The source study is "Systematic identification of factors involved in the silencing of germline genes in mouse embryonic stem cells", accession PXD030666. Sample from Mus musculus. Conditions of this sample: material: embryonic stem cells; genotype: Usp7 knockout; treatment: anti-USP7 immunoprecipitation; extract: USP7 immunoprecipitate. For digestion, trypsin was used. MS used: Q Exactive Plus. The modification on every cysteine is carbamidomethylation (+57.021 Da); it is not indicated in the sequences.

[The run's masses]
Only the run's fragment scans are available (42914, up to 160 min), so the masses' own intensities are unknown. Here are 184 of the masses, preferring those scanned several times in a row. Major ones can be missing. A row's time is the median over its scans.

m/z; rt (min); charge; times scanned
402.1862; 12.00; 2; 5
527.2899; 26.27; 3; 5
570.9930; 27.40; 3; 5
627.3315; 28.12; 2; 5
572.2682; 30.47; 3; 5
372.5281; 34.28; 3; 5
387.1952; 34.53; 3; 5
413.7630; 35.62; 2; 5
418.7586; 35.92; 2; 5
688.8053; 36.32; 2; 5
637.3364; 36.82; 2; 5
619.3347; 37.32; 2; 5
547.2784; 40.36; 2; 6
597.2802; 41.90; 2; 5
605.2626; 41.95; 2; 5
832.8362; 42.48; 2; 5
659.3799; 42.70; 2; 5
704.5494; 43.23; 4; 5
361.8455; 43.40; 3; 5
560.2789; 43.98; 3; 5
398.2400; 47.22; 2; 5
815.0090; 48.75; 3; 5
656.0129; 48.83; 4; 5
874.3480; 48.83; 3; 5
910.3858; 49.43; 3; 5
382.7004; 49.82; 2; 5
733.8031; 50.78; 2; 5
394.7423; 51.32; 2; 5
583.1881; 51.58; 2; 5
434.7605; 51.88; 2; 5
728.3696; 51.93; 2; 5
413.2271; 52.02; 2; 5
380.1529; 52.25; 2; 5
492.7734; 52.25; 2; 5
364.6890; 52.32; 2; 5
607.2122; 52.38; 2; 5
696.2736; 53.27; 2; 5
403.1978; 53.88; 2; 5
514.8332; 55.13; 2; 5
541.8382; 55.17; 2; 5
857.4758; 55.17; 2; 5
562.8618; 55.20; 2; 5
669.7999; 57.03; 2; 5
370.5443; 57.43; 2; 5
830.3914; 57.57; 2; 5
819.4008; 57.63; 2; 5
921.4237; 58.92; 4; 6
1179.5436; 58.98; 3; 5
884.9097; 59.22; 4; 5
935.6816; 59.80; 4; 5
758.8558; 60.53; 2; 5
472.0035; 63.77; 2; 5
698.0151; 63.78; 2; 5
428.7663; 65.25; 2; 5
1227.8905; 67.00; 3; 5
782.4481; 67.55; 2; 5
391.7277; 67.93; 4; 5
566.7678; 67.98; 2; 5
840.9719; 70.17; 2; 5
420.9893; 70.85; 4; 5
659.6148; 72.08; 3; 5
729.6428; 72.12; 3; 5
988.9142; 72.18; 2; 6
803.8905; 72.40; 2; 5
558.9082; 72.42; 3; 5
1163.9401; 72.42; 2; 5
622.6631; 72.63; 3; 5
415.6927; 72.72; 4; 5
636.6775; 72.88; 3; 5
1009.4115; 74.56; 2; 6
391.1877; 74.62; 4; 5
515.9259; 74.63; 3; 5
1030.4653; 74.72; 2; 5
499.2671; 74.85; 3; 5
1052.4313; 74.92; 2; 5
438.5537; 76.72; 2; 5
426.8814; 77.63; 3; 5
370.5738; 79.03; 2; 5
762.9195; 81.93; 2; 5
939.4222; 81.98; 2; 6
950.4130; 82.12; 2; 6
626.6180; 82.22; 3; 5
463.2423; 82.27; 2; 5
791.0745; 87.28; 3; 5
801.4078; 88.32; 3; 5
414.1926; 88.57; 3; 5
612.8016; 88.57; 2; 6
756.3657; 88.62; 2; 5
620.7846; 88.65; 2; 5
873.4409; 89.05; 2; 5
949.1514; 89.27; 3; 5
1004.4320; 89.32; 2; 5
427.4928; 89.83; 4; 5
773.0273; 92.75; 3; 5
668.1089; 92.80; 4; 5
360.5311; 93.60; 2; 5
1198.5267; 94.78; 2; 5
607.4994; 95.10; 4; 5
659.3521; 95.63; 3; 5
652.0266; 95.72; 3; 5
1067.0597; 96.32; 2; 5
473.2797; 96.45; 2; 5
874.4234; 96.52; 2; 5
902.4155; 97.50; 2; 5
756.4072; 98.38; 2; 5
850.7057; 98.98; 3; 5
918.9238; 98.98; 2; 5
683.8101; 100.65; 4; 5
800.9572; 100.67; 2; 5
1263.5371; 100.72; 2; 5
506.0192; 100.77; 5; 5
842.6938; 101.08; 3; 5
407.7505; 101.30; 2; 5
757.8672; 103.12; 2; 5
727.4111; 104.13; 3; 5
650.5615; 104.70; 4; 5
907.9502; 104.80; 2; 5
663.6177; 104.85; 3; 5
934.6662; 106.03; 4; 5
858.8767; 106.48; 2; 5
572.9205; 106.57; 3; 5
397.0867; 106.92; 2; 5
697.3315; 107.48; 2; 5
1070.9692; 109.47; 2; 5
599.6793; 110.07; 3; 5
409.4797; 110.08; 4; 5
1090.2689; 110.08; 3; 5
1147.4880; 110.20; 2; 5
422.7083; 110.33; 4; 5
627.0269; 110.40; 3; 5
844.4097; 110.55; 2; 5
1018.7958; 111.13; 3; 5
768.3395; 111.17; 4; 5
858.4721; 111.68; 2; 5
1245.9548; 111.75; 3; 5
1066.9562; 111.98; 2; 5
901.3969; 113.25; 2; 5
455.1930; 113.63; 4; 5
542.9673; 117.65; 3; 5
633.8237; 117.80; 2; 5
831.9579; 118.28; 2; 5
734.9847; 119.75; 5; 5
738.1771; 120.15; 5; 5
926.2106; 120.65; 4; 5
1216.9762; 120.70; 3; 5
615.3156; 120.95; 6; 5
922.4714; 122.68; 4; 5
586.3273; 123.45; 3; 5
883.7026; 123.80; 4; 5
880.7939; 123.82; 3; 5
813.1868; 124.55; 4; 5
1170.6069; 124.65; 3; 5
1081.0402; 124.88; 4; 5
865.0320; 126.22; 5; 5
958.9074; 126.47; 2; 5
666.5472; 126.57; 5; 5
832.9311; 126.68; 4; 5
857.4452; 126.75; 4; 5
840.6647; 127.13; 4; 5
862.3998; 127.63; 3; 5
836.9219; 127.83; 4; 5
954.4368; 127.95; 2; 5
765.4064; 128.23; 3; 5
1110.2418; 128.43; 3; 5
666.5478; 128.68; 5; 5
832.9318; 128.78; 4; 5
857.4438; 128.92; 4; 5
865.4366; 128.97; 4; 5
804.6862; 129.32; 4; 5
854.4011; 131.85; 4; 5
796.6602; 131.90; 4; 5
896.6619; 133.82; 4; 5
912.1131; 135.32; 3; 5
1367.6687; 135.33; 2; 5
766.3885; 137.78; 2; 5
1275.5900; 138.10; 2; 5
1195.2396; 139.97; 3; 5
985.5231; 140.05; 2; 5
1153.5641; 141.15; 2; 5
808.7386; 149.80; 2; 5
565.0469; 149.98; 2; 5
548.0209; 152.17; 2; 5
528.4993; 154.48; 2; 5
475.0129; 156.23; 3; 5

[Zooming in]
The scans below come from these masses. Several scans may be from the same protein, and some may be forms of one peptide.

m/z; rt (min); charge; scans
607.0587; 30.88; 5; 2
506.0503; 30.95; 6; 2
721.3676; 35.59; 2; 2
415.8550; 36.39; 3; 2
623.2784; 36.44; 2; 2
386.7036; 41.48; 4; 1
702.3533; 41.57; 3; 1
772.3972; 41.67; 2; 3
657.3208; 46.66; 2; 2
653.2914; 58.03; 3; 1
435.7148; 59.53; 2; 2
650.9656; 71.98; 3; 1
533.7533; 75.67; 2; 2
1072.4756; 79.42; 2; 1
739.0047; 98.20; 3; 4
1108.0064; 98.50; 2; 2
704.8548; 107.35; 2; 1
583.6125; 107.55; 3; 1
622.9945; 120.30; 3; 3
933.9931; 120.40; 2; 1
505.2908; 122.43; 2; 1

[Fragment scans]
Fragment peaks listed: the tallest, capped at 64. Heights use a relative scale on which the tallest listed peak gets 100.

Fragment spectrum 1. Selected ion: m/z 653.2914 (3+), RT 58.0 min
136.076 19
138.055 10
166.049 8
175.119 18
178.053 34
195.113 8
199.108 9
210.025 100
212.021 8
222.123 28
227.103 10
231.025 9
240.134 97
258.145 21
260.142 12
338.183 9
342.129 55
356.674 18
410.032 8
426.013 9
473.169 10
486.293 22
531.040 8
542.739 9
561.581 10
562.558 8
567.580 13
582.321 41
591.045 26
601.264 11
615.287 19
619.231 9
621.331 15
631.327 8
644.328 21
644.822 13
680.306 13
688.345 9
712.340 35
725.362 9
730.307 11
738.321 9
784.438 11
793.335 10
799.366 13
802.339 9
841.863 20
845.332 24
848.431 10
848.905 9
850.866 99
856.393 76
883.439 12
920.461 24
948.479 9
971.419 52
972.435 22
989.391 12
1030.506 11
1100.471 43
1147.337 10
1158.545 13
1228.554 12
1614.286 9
Proposed sequence: EKPEDMKEN[Deamidated]GSPYNYR (secure, 99%)
Fragment assignments:
| m/z | ion |
|---|---|
| 136.076 | Imm-Y |
| 175.119 | y1 |
| 199.108 | internal PE-CO |
| 227.103 | internal PE |
| 240.134 | b2-H2O |
| 258.145 | b2 |
| 260.142 | internal MK |
| 338.183 | y2 |
| 342.129 | internal PED |
| 356.674 | y5++ |
| 473.169 | internal PEDM |
| 542.739 | b9-H2O++ |
| 567.580 | y14+++ |
| 601.264 | internal PEDMK |
| 615.287 | y4 |
| 680.306 | y11++ |
| 712.340 | y5 |
| 730.307 | b6 |
| 793.335 | y13-H2O++ |
| 799.366 | y6 |
| 802.339 | y13++ |
| 841.863 | y14-H2O++ |
| 850.866 | y14++ |
| 856.393 | y7 |
| 971.419 | y8 |
| 1100.471 | y9 |
| 1228.554 | y10 |

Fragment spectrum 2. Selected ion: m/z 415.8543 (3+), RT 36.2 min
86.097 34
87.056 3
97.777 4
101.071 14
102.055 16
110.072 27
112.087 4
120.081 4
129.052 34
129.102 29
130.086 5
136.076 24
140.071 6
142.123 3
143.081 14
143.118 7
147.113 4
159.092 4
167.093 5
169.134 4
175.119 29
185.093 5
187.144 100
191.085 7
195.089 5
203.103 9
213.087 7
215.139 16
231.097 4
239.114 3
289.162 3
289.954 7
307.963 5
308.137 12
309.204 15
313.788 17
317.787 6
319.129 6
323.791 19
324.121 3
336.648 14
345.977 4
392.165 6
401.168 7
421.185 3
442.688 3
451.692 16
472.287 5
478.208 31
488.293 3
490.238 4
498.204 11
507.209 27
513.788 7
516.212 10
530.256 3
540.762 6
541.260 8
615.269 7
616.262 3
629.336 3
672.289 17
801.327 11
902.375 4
Proposed sequence: TLETEGHGMDR (secure, 99%)
Fragment assignments:
| m/z | ion |
|---|---|
| 86.097 | Imm-L/I |
| 102.055 | Imm-E |
| 110.072 | Imm-H |
| 112.087 | Imm-R-NH3 |
| 167.093 | internal GH-CO |
| 175.119 | y1 |
| 187.144 | a2 |
| 195.089 | internal GH |
| 215.139 | b2 |
| 231.097 | y4-NH3++ |
| 308.137 | y5++ |
| 336.648 | y6++ |
| 392.165 | y7-H2O++ |
| 401.168 | y7++ |
| 421.185 | y3 |
| 442.688 | y8-H2O++ |
| 451.692 | y8++ |
| 478.208 | y4 |
| 507.209 | y9-H2O++ |
| 516.212 | y9++ |
| 615.269 | y5 |
| 672.289 | y6 |
| 801.327 | y7 |
| 902.375 | y8 |

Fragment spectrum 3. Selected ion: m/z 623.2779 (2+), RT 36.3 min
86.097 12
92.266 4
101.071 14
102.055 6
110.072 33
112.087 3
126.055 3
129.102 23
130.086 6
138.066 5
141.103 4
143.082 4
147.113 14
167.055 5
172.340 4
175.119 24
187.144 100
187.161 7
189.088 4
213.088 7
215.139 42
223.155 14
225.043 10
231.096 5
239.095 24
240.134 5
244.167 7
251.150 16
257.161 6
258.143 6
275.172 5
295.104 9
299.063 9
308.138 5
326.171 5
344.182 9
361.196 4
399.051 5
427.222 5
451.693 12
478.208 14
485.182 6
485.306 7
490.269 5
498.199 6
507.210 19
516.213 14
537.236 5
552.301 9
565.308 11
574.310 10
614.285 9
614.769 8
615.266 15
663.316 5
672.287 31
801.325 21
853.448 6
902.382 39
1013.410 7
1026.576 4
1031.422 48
The same neutral mass as scan 2, in a different charge state and at about the same time. Recurring here: that scan's y4, y5, y5++, y6, y7, y8, y8++ and y9++.
Proposed sequence: TLETEGHGMDR (secure, 99%)
Fragment assignments:
| m/z | ion |
|---|---|
| 86.097 | Imm-L/I |
| 102.055 | Imm-E |
| 110.072 | Imm-H |
| 112.087 | Imm-R-NH3 |
| 175.119 | y1 |
| 187.144 | a2 |
| 213.088 | internal ET-H2O |
| 215.139 | b2 |
| 231.096 | internal ET |
| 308.138 | y5++ |
| 326.171 | b3-H2O |
| 344.182 | b3 |
| 427.222 | b4-H2O |
| 451.693 | y8++ |
| 478.208 | y4 |
| 507.210 | y9-H2O++ |
| 516.213 | y9++ |
| 614.769 | precursor-NH3++ |
| 615.266 | y5 |
| 672.287 | y6 |
| 801.325 | y7 |
| 902.382 | y8 |
| 1013.410 | y9-H2O |
| 1031.422 | y9 |

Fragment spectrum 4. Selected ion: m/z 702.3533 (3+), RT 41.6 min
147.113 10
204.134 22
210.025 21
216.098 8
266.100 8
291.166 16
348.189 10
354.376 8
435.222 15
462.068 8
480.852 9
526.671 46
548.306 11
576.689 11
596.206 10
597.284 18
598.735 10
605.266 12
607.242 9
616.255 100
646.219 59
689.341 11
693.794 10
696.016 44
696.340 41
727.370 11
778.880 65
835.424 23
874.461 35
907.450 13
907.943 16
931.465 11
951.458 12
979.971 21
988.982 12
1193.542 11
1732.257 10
Proposed sequence: RSPASIDRQNTQSDISGSGK at M+1 (probable, 90%)
Fragment assignments:
| m/z | ion |
|---|---|
| 147.113 | y1 |
| 204.134 | y2 |
| 291.166 | y3 |
| 348.189 | y4 |
| 435.222 | y5 |
| 548.306 | y6 |
| 689.341 | y13++ |
| 696.016 | precursor-H2O+++ |
| 696.340 | precursor-NH3+++ |
| 727.370 | b7 |
| 778.880 | b14++ |
| 835.424 | b15++ |
| 907.450 | b17++ |

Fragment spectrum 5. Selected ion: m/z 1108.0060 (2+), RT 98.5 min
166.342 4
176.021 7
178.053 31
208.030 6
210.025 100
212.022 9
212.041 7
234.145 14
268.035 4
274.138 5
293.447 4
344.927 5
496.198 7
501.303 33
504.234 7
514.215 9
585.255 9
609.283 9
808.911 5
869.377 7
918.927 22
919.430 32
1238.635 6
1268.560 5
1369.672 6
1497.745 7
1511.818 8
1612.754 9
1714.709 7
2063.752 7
Proposed sequence: SEDSLADQMEPTCHLPAVSK (probable, 90%)
Fragment assignments:
| m/z | ion |
|---|---|
| 234.145 | y2 |
| 496.198 | internal PTCH |
| 501.303 | y5 |
| 514.215 | b5-H2O |
| 585.255 | b6-H2O |
| 609.283 | internal PTCHL |
| 1238.635 | y11 |
| 1369.672 | y12 |
| 1497.745 | y13 |
| 1612.754 | y14 |
| 1714.709 | b15 |

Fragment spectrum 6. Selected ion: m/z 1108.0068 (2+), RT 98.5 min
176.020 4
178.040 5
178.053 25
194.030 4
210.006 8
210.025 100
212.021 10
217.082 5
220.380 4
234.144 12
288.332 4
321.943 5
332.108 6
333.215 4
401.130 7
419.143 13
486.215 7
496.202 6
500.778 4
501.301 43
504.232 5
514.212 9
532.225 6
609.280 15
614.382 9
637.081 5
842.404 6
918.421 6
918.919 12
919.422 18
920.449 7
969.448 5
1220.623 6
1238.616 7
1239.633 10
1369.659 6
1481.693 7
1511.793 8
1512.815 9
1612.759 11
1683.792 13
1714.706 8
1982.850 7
Same precursor as scan 5 and at about the same time. Recurring here: that scan's b15, y2, y5, y11, y12 and y14.
Proposed sequence: SEDSLADQMEPTCHLPAVSK (secure, 99%)
Fragment assignments:
| m/z | ion |
|---|---|
| 217.082 | b2 |
| 234.144 | y2 |
| 332.108 | b3 |
| 333.215 | y3 |
| 401.130 | b4-H2O |
| 419.143 | b4 |
| 501.301 | y5 |
| 504.232 | a5 |
| 514.212 | b5-H2O |
| 532.225 | b5 |
| 609.280 | internal PTCHL |
| 614.382 | y6 |
| 842.404 | y15++ |
| 1220.623 | y11-H2O |
| 1238.616 | y11 |
| 1369.659 | y12 |
| 1612.759 | y14 |
| 1683.792 | y15 |
| 1714.706 | b15 |

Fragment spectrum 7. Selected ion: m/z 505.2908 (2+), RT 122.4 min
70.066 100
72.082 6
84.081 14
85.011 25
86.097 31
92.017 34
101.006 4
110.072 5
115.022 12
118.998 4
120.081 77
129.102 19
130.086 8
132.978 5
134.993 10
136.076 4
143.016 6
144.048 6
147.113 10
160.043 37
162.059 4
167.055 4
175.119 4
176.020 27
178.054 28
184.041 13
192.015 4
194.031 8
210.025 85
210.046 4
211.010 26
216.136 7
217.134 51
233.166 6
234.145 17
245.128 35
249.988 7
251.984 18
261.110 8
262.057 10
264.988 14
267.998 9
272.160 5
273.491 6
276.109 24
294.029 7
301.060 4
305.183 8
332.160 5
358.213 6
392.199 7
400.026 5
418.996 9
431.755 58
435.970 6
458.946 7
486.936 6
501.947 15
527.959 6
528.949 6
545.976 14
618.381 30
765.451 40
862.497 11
Proposed sequence: FPFISLASK (secure, 99%)
Fragment assignments:
| m/z | ion |
|---|---|
| 70.066 | Imm-P |
| 84.081 | Imm-K-NH3 |
| 86.097 | Imm-L/I |
| 120.081 | Imm-F |
| 129.102 | y1-H2O |
| 130.086 | y1-NH3 |
| 147.113 | y1 |
| 216.136 | y2-H2O |
| 217.134 | a2 |
| 234.145 | y2 |
| 245.128 | b2 |
| 272.160 | internal SLA |
| 305.183 | y3 |
| 358.213 | internal PFI |
| 392.199 | b3 |
| 431.755 | y8++ |
| 618.381 | y6 |
| 765.451 | y7 |
| 862.497 | y8 |

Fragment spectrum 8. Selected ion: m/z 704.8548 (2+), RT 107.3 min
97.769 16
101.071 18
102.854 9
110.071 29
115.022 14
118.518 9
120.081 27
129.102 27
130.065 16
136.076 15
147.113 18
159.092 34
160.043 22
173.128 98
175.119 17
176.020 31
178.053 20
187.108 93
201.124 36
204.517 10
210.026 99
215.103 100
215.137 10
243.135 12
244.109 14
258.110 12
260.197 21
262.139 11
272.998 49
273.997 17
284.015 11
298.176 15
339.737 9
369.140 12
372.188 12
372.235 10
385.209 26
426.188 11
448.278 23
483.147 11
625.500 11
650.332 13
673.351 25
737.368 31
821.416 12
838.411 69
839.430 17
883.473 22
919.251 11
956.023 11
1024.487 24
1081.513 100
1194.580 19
Proposed sequence: DVIGWTSSDTSLK (secure, 99%)
Fragment assignments:
| m/z | ion |
|---|---|
| 129.102 | y1-H2O |
| 147.113 | y1 |
| 159.092 | Imm-W |
| 173.128 | internal SL-CO |
| 187.108 | a2 |
| 201.124 | internal SL |
| 215.103 | b2 |
| 244.109 | internal GW |
| 260.197 | y2 |
| 385.209 | b4 |
| 448.278 | y4 |
| 650.332 | y6 |
| 737.368 | y7 |
| 838.411 | y8 |
| 1024.487 | y9 |
| 1081.513 | y10 |
| 1194.580 | y11 |

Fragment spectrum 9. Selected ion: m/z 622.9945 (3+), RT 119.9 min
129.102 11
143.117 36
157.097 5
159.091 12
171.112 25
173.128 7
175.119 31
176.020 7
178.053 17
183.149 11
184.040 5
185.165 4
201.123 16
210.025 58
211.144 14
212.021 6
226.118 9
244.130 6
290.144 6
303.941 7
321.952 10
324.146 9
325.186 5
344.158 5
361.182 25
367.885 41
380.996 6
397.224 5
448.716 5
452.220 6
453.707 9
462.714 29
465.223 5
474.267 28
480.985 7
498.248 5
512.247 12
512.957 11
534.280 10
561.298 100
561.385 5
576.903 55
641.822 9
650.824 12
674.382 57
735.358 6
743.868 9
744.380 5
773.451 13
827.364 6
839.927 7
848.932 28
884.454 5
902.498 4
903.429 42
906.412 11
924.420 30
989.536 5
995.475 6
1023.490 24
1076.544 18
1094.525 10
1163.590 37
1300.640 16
Proposed sequence: VAPLWHSSSEVLSLADR (secure, 99%)
Fragment assignments:
| m/z | ion |
|---|---|
| 143.117 | a2 |
| 159.091 | Imm-W |
| 171.112 | b2 |
| 173.128 | internal LS-CO |
| 175.119 | y1 |
| 183.149 | internal PL-CO |
| 201.123 | internal LS |
| 211.144 | internal PL |
| 290.144 | y2 |
| 324.146 | internal WH |
| 344.158 | y3-NH3 |
| 361.182 | y3 |
| 397.224 | internal PLW |
| 474.267 | y4 |
| 534.280 | internal PLWH |
| 561.298 | y5 |
| 641.822 | y12-H2O++ |
| 650.824 | y12++ |
| 674.382 | y6 |
| 735.358 | y13-NH3++ |
| 743.868 | y13++ |
| 773.451 | y7 |
| 839.927 | y15-H2O++ |
| 848.932 | y15++ |
| 884.454 | y16++ |
| 902.498 | y8 |
| 1094.525 | b10 |
| 1163.590 | y11 |
| 1300.640 | y12 |

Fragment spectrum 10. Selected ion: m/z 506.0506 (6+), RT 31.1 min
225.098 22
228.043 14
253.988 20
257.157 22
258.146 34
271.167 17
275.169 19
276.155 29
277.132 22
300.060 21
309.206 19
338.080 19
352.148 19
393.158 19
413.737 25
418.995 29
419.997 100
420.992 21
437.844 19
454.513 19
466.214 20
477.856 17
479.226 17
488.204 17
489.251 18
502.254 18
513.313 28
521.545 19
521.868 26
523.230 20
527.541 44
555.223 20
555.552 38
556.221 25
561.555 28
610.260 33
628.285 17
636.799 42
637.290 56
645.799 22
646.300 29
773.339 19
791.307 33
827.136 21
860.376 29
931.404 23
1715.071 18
Proposed sequence: QGHSDSHYSSHSSSNTLSSNASSAHSDEK (uncertain, 60%)
Fragment assignments:
| m/z | ion |
|---|---|
| 258.146 | y2-H2O |
| 276.155 | y2 |
| 466.214 | y9++ |
| 523.230 | y10++ |
| 610.260 | y12++ |
| 773.339 | y7 |
| 791.307 | b15-NH3++ |
| 860.376 | y8 |
| 931.404 | y9 |

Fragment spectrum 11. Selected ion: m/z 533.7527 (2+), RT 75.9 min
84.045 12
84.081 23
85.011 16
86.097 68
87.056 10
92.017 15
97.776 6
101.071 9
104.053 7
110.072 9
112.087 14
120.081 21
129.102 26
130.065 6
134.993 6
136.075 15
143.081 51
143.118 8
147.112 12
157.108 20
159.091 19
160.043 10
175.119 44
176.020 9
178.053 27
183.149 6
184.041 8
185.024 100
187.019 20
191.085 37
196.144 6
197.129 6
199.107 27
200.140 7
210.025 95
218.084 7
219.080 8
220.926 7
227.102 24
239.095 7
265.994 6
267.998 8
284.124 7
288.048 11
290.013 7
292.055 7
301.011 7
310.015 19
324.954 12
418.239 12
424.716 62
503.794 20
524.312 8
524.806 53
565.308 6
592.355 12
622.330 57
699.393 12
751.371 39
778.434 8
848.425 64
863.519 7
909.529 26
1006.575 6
Proposed sequence: SMPEGFGVSR (secure, 99%)
Fragment assignments:
| m/z | ion |
|---|---|
| 84.045 | Imm-E-H2O |
| 104.053 | Imm-M |
| 112.087 | Imm-R-NH3 |
| 120.081 | Imm-F |
| 157.108 | y1-H2O |
| 175.119 | y1 |
| 191.085 | a2 |
| 219.080 | b2 |
| 284.124 | internal PEG |
| 418.239 | y4 |
| 424.716 | y8++ |
| 565.308 | y5 |
| 622.330 | y6 |
| 751.371 | y7 |
| 848.425 | y8 |

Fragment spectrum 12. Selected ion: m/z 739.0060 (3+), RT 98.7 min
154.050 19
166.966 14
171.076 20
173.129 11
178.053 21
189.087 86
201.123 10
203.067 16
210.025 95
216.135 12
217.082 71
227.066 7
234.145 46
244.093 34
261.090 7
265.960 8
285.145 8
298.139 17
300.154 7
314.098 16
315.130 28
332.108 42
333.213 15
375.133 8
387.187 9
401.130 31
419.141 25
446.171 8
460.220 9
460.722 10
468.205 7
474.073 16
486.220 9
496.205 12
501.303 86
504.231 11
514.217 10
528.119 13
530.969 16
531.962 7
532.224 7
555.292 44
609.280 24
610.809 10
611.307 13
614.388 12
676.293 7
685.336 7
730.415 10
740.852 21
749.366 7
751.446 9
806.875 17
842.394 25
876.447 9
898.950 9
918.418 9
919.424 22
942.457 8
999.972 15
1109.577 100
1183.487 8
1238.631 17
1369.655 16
Same neutral mass as scan 5, in a different charge state and at about the same time. The peaks in common include that scan's y2, y5, y11 and y12.
Proposed sequence: SEDSLADQMEPTCHLPAVSK (secure, 99%)
Fragment assignments:
| m/z | ion |
|---|---|
| 173.129 | internal SL-CO |
| 189.087 | a2 |
| 201.123 | internal SL |
| 203.067 | internal DS |
| 216.135 | y2-H2O |
| 217.082 | b2 |
| 234.145 | y2 |
| 244.093 | internal DQ |
| 261.090 | internal ME |
| 300.154 | internal LAD |
| 314.098 | b3-H2O |
| 315.130 | internal ADQ |
| 332.108 | b3 |
| 333.213 | y3 |
| 375.133 | internal DQM |
| 387.187 | internal DSLA |
| 401.130 | b4-H2O |
| 419.141 | b4 |
| 446.171 | internal ADQM |
| 501.303 | y5 |
| 504.231 | a5 |
| 514.217 | b5-H2O |
| 532.224 | b5 |
| 555.292 | y10++ |
| 609.280 | internal PTCHL |
| 610.809 | y11-H2O++ |
| 611.307 | y11-H2O++ isotope |
| 614.388 | y6 |
| 685.336 | y12++ |
| 740.852 | y13-NH3++ |
| 749.366 | y13++ |
| 751.446 | y7 |
| 806.875 | y14++ |
| 842.394 | y15++ |
| 942.457 | y17++ |
| 999.972 | y18++ |
| 1109.577 | y10 |
| 1238.631 | y11 |
| 1369.655 | y12 |

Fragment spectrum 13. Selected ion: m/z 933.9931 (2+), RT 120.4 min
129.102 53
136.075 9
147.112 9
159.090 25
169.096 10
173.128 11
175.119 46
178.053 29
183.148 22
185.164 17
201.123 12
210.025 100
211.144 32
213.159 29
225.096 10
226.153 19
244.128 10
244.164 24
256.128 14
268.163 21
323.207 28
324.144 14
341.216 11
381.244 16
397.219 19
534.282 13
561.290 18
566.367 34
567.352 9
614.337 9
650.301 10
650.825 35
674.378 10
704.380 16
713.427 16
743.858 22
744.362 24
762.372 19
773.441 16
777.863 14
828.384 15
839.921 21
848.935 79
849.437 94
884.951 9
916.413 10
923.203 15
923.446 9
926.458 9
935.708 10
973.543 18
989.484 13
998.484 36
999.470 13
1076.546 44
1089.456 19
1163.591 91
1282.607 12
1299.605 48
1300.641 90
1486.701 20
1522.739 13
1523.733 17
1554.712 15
The same neutral mass as scan 9, at another charge and at about the same time. The peaks in common include that scan's y5, y6, y7, y11, y12, y12++, y13++ and y15++.
Proposed sequence: VAPLWHSSSEVLSLADR (secure, 99%)
Fragment assignments:
| m/z | ion |
|---|---|
| 159.090 | Imm-W |
| 175.119 | y1 |
| 268.163 | b3 |
| 381.244 | b4 |
| 397.219 | internal PLW |
| 561.290 | y5 |
| 650.825 | y12++ |
| 674.378 | y6 |
| 704.380 | b6 |
| 743.858 | y13++ |
| 744.362 | y13++ isotope |
| 773.441 | y7 |
| 839.921 | y15-H2O++ |
| 848.935 | y15++ |
| 849.437 | y15++ isotope |
| 1076.546 | y10 |
| 1163.591 | y11 |
| 1282.607 | y12-H2O |
| 1300.641 | y12 |
| 1486.701 | y13 |

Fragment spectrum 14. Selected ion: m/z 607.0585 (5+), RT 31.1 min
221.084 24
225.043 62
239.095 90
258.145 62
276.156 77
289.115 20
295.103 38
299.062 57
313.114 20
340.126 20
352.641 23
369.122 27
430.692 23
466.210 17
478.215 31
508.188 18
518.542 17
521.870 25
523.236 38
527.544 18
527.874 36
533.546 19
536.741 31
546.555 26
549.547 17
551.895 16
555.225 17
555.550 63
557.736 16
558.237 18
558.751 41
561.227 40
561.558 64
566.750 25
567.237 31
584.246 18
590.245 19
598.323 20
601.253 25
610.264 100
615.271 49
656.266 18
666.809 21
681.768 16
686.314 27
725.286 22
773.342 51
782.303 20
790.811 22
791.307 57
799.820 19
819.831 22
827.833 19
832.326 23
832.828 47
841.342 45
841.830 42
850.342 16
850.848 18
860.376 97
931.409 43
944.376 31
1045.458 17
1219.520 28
Proposed sequence: QGHSDSHYSSHSSSNTLSSNASSAHSDEK (probable, 90%)
Fragment assignments:
| m/z | ion |
|---|---|
| 258.145 | y2-H2O |
| 276.156 | y2 |
| 289.115 | internal SSN |
| 340.126 | internal HSD |
| 430.692 | y8++ |
| 466.210 | y9++ |
| 478.215 | y4 |
| 523.236 | y10++ |
| 533.546 | b15+++ |
| 557.736 | y11-H2O++ |
| 558.237 | y11-NH3++ |
| 566.750 | y11++ |
| 567.237 | b16+++ |
| 601.253 | y12-H2O++ |
| 610.264 | y12++ |
| 615.271 | y5 |
| 666.809 | y13++ |
| 686.314 | y6 |
| 773.342 | y7 |
| 790.811 | b15-H2O++ |
| 791.307 | b15-NH3++ |
| 799.820 | b15++ |
| 841.342 | b16-H2O++ |
| 841.830 | b16-NH3++ |
| 850.342 | b16++ |
| 850.848 | b16++ isotope |
| 860.376 | y8 |
| 931.409 | y9 |
| 1045.458 | y10 |
| 1219.520 | y12 |

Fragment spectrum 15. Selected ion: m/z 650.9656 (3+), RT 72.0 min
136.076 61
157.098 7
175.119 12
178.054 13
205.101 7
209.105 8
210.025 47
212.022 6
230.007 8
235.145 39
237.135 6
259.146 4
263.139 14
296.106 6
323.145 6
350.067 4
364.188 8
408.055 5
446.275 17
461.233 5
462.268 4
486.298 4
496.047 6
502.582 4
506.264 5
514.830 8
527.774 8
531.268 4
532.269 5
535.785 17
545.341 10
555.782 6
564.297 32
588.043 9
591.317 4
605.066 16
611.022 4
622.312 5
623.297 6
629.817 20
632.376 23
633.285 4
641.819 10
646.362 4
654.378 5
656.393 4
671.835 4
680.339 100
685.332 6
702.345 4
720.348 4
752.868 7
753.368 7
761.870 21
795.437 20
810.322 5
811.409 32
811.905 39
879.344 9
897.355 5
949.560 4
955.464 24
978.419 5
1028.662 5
Proposed sequence: AHNPCTESVCYSVAVTR (secure, 99%)
Fragment assignments:
| m/z | ion |
|---|---|
| 136.076 | Imm-Y |
| 175.119 | y1 |
| 209.105 | b2 |
| 323.145 | b3 |
| 446.275 | y4 |
| 527.774 | y9++ |
| 545.341 | y5 |
| 632.376 | y6 |
| 795.437 | y7 |
| 810.322 | b7 |
| 879.344 | b8-H2O |
| 897.355 | b8 |
| 955.464 | y8 |
| 978.419 | b9-H2O |

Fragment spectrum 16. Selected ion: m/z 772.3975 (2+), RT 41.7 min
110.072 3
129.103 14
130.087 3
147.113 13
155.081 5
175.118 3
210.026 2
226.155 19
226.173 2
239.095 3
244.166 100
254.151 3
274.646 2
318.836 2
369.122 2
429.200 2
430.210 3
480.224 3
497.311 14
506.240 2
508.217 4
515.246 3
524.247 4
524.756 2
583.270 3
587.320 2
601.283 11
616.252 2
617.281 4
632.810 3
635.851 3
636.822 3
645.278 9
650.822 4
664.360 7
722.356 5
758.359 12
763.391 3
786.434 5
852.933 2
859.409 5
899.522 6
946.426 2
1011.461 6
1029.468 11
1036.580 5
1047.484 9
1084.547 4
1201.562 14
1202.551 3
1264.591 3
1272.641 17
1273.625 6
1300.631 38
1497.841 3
Proposed sequence: SEGPHHITSTPGVPK (secure, 99%)
Fragment assignments:
| m/z | ion |
|---|---|
| 110.072 | Imm-H |
| 129.103 | y1-H2O |
| 130.087 | y1-NH3 |
| 147.113 | y1 |
| 155.081 | internal GP |
| 226.155 | y2-H2O |
| 244.166 | y2 |
| 254.151 | internal PGV |
| 429.200 | internal GPHH |
| 430.210 | b8++ |
| 480.224 | a5 |
| 497.311 | y5 |
| 508.217 | b5 |
| 515.246 | b10-H2O++ |
| 524.247 | b10++ |
| 587.320 | y11++ |
| 601.283 | b12++ |
| 617.281 | a6 |
| 635.851 | y12++ |
| 645.278 | b6 |
| 650.822 | b13++ |
| 664.360 | y13++ |
| 758.359 | b7 |
| 763.391 | precursor-H2O++ |
| 786.434 | y8 |
| 859.409 | b8 |
| 899.522 | y9 |
| 1029.468 | b10-H2O |
| 1036.580 | y10 |
| 1047.484 | b10 |
| 1201.562 | b12 |
| 1272.641 | a13 |
| 1300.631 | b13 |

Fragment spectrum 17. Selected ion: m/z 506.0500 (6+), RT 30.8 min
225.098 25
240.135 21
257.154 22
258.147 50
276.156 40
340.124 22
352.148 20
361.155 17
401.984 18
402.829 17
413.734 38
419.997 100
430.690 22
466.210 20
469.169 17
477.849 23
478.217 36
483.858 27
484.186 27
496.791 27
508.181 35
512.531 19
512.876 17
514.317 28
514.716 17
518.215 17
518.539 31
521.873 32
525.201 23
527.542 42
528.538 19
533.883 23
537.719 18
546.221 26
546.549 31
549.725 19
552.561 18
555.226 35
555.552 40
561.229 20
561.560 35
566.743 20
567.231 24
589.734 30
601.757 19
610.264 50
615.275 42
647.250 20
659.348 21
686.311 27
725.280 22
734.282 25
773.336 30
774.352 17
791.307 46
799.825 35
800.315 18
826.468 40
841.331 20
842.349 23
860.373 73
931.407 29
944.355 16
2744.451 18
Same neutral mass as scan 14, at another charge and at about the same time. Recurring here: that scan's y6, y7, y8, y8++, y9, y9++, y11++ and y12++.
Proposed sequence: QGHSDSHYSSHSSSNTLSSNASSAHSDEK (probable, 90%)
Fragment assignments:
| m/z | ion |
|---|---|
| 225.098 | internal HS |
| 258.147 | y2-H2O |
| 276.156 | y2 |
| 340.124 | internal HSD |
| 430.690 | y8++ |
| 466.210 | y9++ |
| 469.169 | internal HSDE |
| 478.217 | y4 |
| 508.181 | b5-NH3 |
| 514.716 | y10-NH3++ |
| 525.201 | b5 |
| 566.743 | y11++ |
| 567.231 | b16+++ |
| 601.757 | y12-NH3++ |
| 610.264 | y12++ |
| 615.275 | y5 |
| 647.250 | b12-NH3++ |
| 686.311 | y6 |
| 734.282 | b14-NH3++ |
| 773.336 | y7 |
| 774.352 | y15++ |
| 791.307 | b15-NH3++ |
| 799.825 | b15++ |
| 841.331 | b16-H2O++ |
| 860.373 | y8 |
| 931.407 | y9 |

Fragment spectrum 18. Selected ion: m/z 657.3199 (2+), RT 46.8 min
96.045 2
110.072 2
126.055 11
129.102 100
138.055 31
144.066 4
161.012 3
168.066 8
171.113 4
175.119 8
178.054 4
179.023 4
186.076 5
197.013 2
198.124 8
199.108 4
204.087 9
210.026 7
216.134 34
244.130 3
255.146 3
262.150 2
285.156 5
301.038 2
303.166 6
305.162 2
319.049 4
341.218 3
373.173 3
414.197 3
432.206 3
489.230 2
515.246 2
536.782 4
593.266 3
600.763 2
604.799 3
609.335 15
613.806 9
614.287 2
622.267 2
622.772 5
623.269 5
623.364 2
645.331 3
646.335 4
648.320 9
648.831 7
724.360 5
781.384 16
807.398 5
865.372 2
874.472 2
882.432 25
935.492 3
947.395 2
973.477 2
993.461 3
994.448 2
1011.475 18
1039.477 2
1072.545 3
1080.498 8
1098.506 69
Proposed sequence: SKSETGDSSIFR (secure, 99%)
Fragment assignments:
| m/z | ion |
|---|---|
| 175.119 | y1 |
| 198.124 | b2-H2O |
| 199.108 | b2-NH3 |
| 216.134 | b2 |
| 285.156 | b3-H2O |
| 303.166 | b3 |
| 305.162 | y2-NH3 |
| 414.197 | b4-H2O |
| 432.206 | b4 |
| 515.246 | b5-H2O |
| 604.799 | y11-H2O++ |
| 609.335 | y5 |
| 613.806 | y11++ |
| 648.320 | precursor-H2O++ |
| 724.360 | y6 |
| 781.384 | y7 |
| 882.432 | y8 |
| 993.461 | y9-H2O |
| 994.448 | y9-NH3 |
| 1011.475 | y9 |
| 1080.498 | y10-H2O |
| 1098.506 | y10 |

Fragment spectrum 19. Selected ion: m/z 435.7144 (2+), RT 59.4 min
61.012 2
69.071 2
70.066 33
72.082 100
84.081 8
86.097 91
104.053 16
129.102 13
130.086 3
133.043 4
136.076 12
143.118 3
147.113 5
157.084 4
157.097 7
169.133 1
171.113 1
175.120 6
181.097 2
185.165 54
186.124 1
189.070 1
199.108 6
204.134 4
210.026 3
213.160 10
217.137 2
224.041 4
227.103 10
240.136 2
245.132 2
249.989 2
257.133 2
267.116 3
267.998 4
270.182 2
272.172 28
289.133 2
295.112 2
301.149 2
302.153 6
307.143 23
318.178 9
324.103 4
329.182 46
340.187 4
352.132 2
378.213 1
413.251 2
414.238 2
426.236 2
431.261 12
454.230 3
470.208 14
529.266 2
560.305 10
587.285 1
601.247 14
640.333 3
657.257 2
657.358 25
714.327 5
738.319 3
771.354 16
Proposed sequence: VGIMYCK (secure, 99%)
Fragment assignments:
| m/z | ion |
|---|---|
| 72.082 | Imm-V |
| 84.081 | Imm-K-NH3 |
| 86.097 | Imm-L/I |
| 104.053 | Imm-M |
| 129.102 | a2 |
| 130.086 | y1-NH3 |
| 133.043 | Imm-C(cam) |
| 136.076 | Imm-Y |
| 143.118 | internal GI-CO |
| 147.113 | y1 |
| 157.097 | b2 |
| 171.113 | internal GI |
| 217.137 | internal IM-CO |
| 245.132 | internal IM |
| 267.116 | internal MY-CO |
| 270.182 | b3 |
| 289.133 | y2-H2O |
| 295.112 | internal MY |
| 302.153 | internal GIM |
| 307.143 | y2 |
| 324.103 | internal YC |
| 470.208 | y3 |
| 601.247 | y4 |
| 714.327 | y5 |
| 771.354 | y6 |
Probably co-isolated: VIPELNGK (2+, m/z 435.26): y2 204.134, b2 213.160, y3 318.178, y4 431.261, y5 560.305, y6 657.358

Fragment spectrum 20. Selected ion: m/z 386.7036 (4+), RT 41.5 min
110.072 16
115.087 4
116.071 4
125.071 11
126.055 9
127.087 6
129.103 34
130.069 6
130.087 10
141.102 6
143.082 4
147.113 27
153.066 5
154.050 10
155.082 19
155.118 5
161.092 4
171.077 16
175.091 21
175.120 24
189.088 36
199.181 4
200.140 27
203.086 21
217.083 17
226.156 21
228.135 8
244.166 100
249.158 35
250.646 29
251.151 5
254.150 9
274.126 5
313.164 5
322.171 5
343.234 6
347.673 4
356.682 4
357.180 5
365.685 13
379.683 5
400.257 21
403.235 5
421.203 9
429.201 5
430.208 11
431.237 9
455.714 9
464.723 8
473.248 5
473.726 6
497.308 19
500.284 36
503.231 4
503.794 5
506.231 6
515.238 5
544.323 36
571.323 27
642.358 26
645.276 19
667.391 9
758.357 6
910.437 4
The same neutral mass as scan 16, at another charge and at about the same time. Shared peaks include scan 16's b6, b7, b8++, y1, y2 and y5.
Proposed sequence: SEGPHHITSTPGVPK (secure, 99%)
Fragment assignments:
| m/z | ion |
|---|---|
| 110.072 | Imm-H |
| 127.087 | internal GP-CO |
| 129.103 | y1-H2O |
| 130.087 | y1-NH3 |
| 147.113 | y1 |
| 155.082 | internal GP |
| 189.088 | a2 |
| 217.083 | b2 |
| 226.156 | y2-H2O |
| 244.166 | y2 |
| 249.158 | y5++ |
| 251.151 | internal HI |
| 254.150 | internal PGV |
| 343.234 | y3 |
| 379.683 | b7++ |
| 400.257 | y4 |
| 421.203 | b8-H2O++ |
| 429.201 | internal GPHH |
| 430.208 | b8++ |
| 464.723 | b9-H2O++ |
| 473.726 | b9++ |
| 497.308 | y5 |
| 515.238 | b10-H2O++ |
| 645.276 | b6 |
| 758.357 | b7 |

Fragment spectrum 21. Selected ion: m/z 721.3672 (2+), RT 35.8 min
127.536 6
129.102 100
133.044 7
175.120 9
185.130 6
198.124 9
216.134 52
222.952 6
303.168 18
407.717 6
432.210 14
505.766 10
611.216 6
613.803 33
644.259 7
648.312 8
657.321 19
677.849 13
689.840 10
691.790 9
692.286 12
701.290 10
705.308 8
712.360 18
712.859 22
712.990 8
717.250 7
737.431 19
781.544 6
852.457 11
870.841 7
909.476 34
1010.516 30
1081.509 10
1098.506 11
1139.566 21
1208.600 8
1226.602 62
Against scan 18, this peptide measures about 128.09 Da heavier. Shared peaks include scan 18's b2, b3 and b4. Shifted by that mass: that scan's y5 to 737.431 (y6 here), y6 to 852.457 (y7 here), y7 to 909.476 (y8 here), y8 to 1010.516 (y9 here), y9 to 1139.566 (y10 here).
Proposed sequence: SKSETGDSSIFRK (secure, 99%)
Fragment assignments:
| m/z | ion |
|---|---|
| 129.102 | y1-H2O |
| 198.124 | b2-H2O |
| 216.134 | b2 |
| 303.168 | b3 |
| 432.210 | b4 |
| 505.766 | y9++ |
| 613.803 | y11++ |
| 648.312 | b12++ |
| 677.849 | y12++ |
| 705.308 | b7 |
| 712.360 | precursor-H2O++ |
| 712.859 | precursor-NH3++ |
| 737.431 | y6 |
| 852.457 | y7 |
| 909.476 | y8 |
| 1010.516 | y9 |
| 1139.566 | y10 |
| 1208.600 | y11-H2O |
| 1226.602 | y11 |

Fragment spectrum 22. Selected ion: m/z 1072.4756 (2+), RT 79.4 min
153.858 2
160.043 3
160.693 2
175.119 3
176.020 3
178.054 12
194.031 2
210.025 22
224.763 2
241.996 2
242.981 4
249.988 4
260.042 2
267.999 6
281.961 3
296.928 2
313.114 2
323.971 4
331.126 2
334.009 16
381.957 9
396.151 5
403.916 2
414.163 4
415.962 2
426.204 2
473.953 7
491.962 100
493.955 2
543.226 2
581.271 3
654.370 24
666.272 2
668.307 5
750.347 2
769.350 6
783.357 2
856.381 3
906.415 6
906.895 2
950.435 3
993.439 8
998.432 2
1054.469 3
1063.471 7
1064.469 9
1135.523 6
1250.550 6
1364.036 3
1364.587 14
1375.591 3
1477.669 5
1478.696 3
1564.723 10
Proposed sequence: ENSTFSINDAASHTSTMSSR at M+1 (secure, 99%)
Fragment assignments:
| m/z | ion |
|---|---|
| 175.119 | y1 |
| 313.114 | b3-H2O |
| 331.126 | b3 |
| 414.163 | b4-H2O |
| 581.271 | y5 |
| 666.272 | b6 |
| 668.307 | y6 |
| 769.350 | y7 |
| 856.381 | y16++ |
| 906.415 | y8 |
| 906.895 | y17++ |
| 950.435 | y18++ |
| 993.439 | y9 |
| 998.432 | y19-H2O++ |
| 1063.471 | precursor-NH3++ |
| 1064.469 | y10 |
| 1135.523 | y11 |
| 1250.550 | y12 |
| 1364.587 | y13 |
| 1477.669 | y14 |
| 1564.723 | y15 |

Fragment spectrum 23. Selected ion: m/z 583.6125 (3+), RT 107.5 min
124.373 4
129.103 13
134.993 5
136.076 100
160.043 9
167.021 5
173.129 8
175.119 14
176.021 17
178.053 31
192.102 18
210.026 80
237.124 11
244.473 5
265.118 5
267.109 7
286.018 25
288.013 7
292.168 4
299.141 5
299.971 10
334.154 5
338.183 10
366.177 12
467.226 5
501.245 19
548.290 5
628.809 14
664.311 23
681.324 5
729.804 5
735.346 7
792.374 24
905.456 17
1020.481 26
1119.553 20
Proposed sequence: YTVEHVDLGAYYYR (secure, 99%)
Fragment assignments:
| m/z | ion |
|---|---|
| 136.076 | Imm-Y |
| 175.119 | y1 |
| 237.124 | a2 |
| 265.118 | b2 |
| 267.109 | internal EH |
| 338.183 | y2 |
| 366.177 | internal VEH |
| 467.226 | internal TVEH |
| 501.245 | y3 |
| 628.809 | y10++ |
| 664.311 | y4 |
| 735.346 | y5 |
| 792.374 | y6 |
| 905.456 | y7 |
| 1020.481 | y8 |
| 1119.553 | y9 |

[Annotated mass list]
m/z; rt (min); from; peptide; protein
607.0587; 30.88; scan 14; QGHSDSHYSSHSSSNTLSSNASSAHSDEK; Sipa1l1
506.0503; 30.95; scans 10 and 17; QGHSDSHYSSHSSSNTLSSNASSAHSDEK; Sipa1l1
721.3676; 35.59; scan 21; SKSETGDSSIFRK; Sipa1l1
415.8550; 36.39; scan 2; TLETEGHGMDR; Sipa1l1
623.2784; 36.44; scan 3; TLETEGHGMDR; Sipa1l1
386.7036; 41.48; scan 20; SEGPHHITSTPGVPK; Sipa1l1
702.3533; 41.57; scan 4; RSPASIDRQNTQSDISGSGK at M+1; Sipa1l1
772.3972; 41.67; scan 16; SEGPHHITSTPGVPK; Sipa1l1
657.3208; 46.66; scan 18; SKSETGDSSIFR; Sipa1l1
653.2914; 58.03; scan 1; EKPEDMKEN[Deamidated]GSPYNYR; Sipa1l1
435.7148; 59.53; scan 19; VGIMYCK; Sipa1l1
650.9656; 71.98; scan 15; AHNPCTESVCYSVAVTR; Sipa1l1
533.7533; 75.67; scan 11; SMPEGFGVSR; Sipa1l1
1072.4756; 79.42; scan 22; ENSTFSINDAASHTSTMSSR at M+1; Sipa1l1
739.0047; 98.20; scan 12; SEDSLADQMEPTCHLPAVSK; Sipa1l1
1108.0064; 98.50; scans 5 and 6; SEDSLADQMEPTCHLPAVSK; Sipa1l1
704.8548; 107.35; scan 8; DVIGWTSSDTSLK; Sipa1l1
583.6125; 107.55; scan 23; YTVEHVDLGAYYYR; Sipa1l1
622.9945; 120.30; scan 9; VAPLWHSSSEVLSLADR; Sipa1l1
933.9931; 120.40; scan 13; VAPLWHSSSEVLSLADR; Sipa1l1
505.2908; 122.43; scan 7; FPFISLASK; Sipa1l1

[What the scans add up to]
- Scans 1, 2, 3, 4, 5, 6, 7, 8, 9, 11, 12, 13, 14, 15, 16, 17, 18, 19, 20, 21, 22 and 23: 16 peptides of Signal-induced proliferation-associated 1-like protein 1 (Sipa1l1, Q8C0T5). These scans cover residues 59-73, 286-298, 480-493, 521-536, 613-619, 741-757, 832-840, 903-915, 1170-1199, 1207-1226, 1253-1281, 1338-1365 and 1389-1408 of its 1782 residues. Scan 10 may belong here too.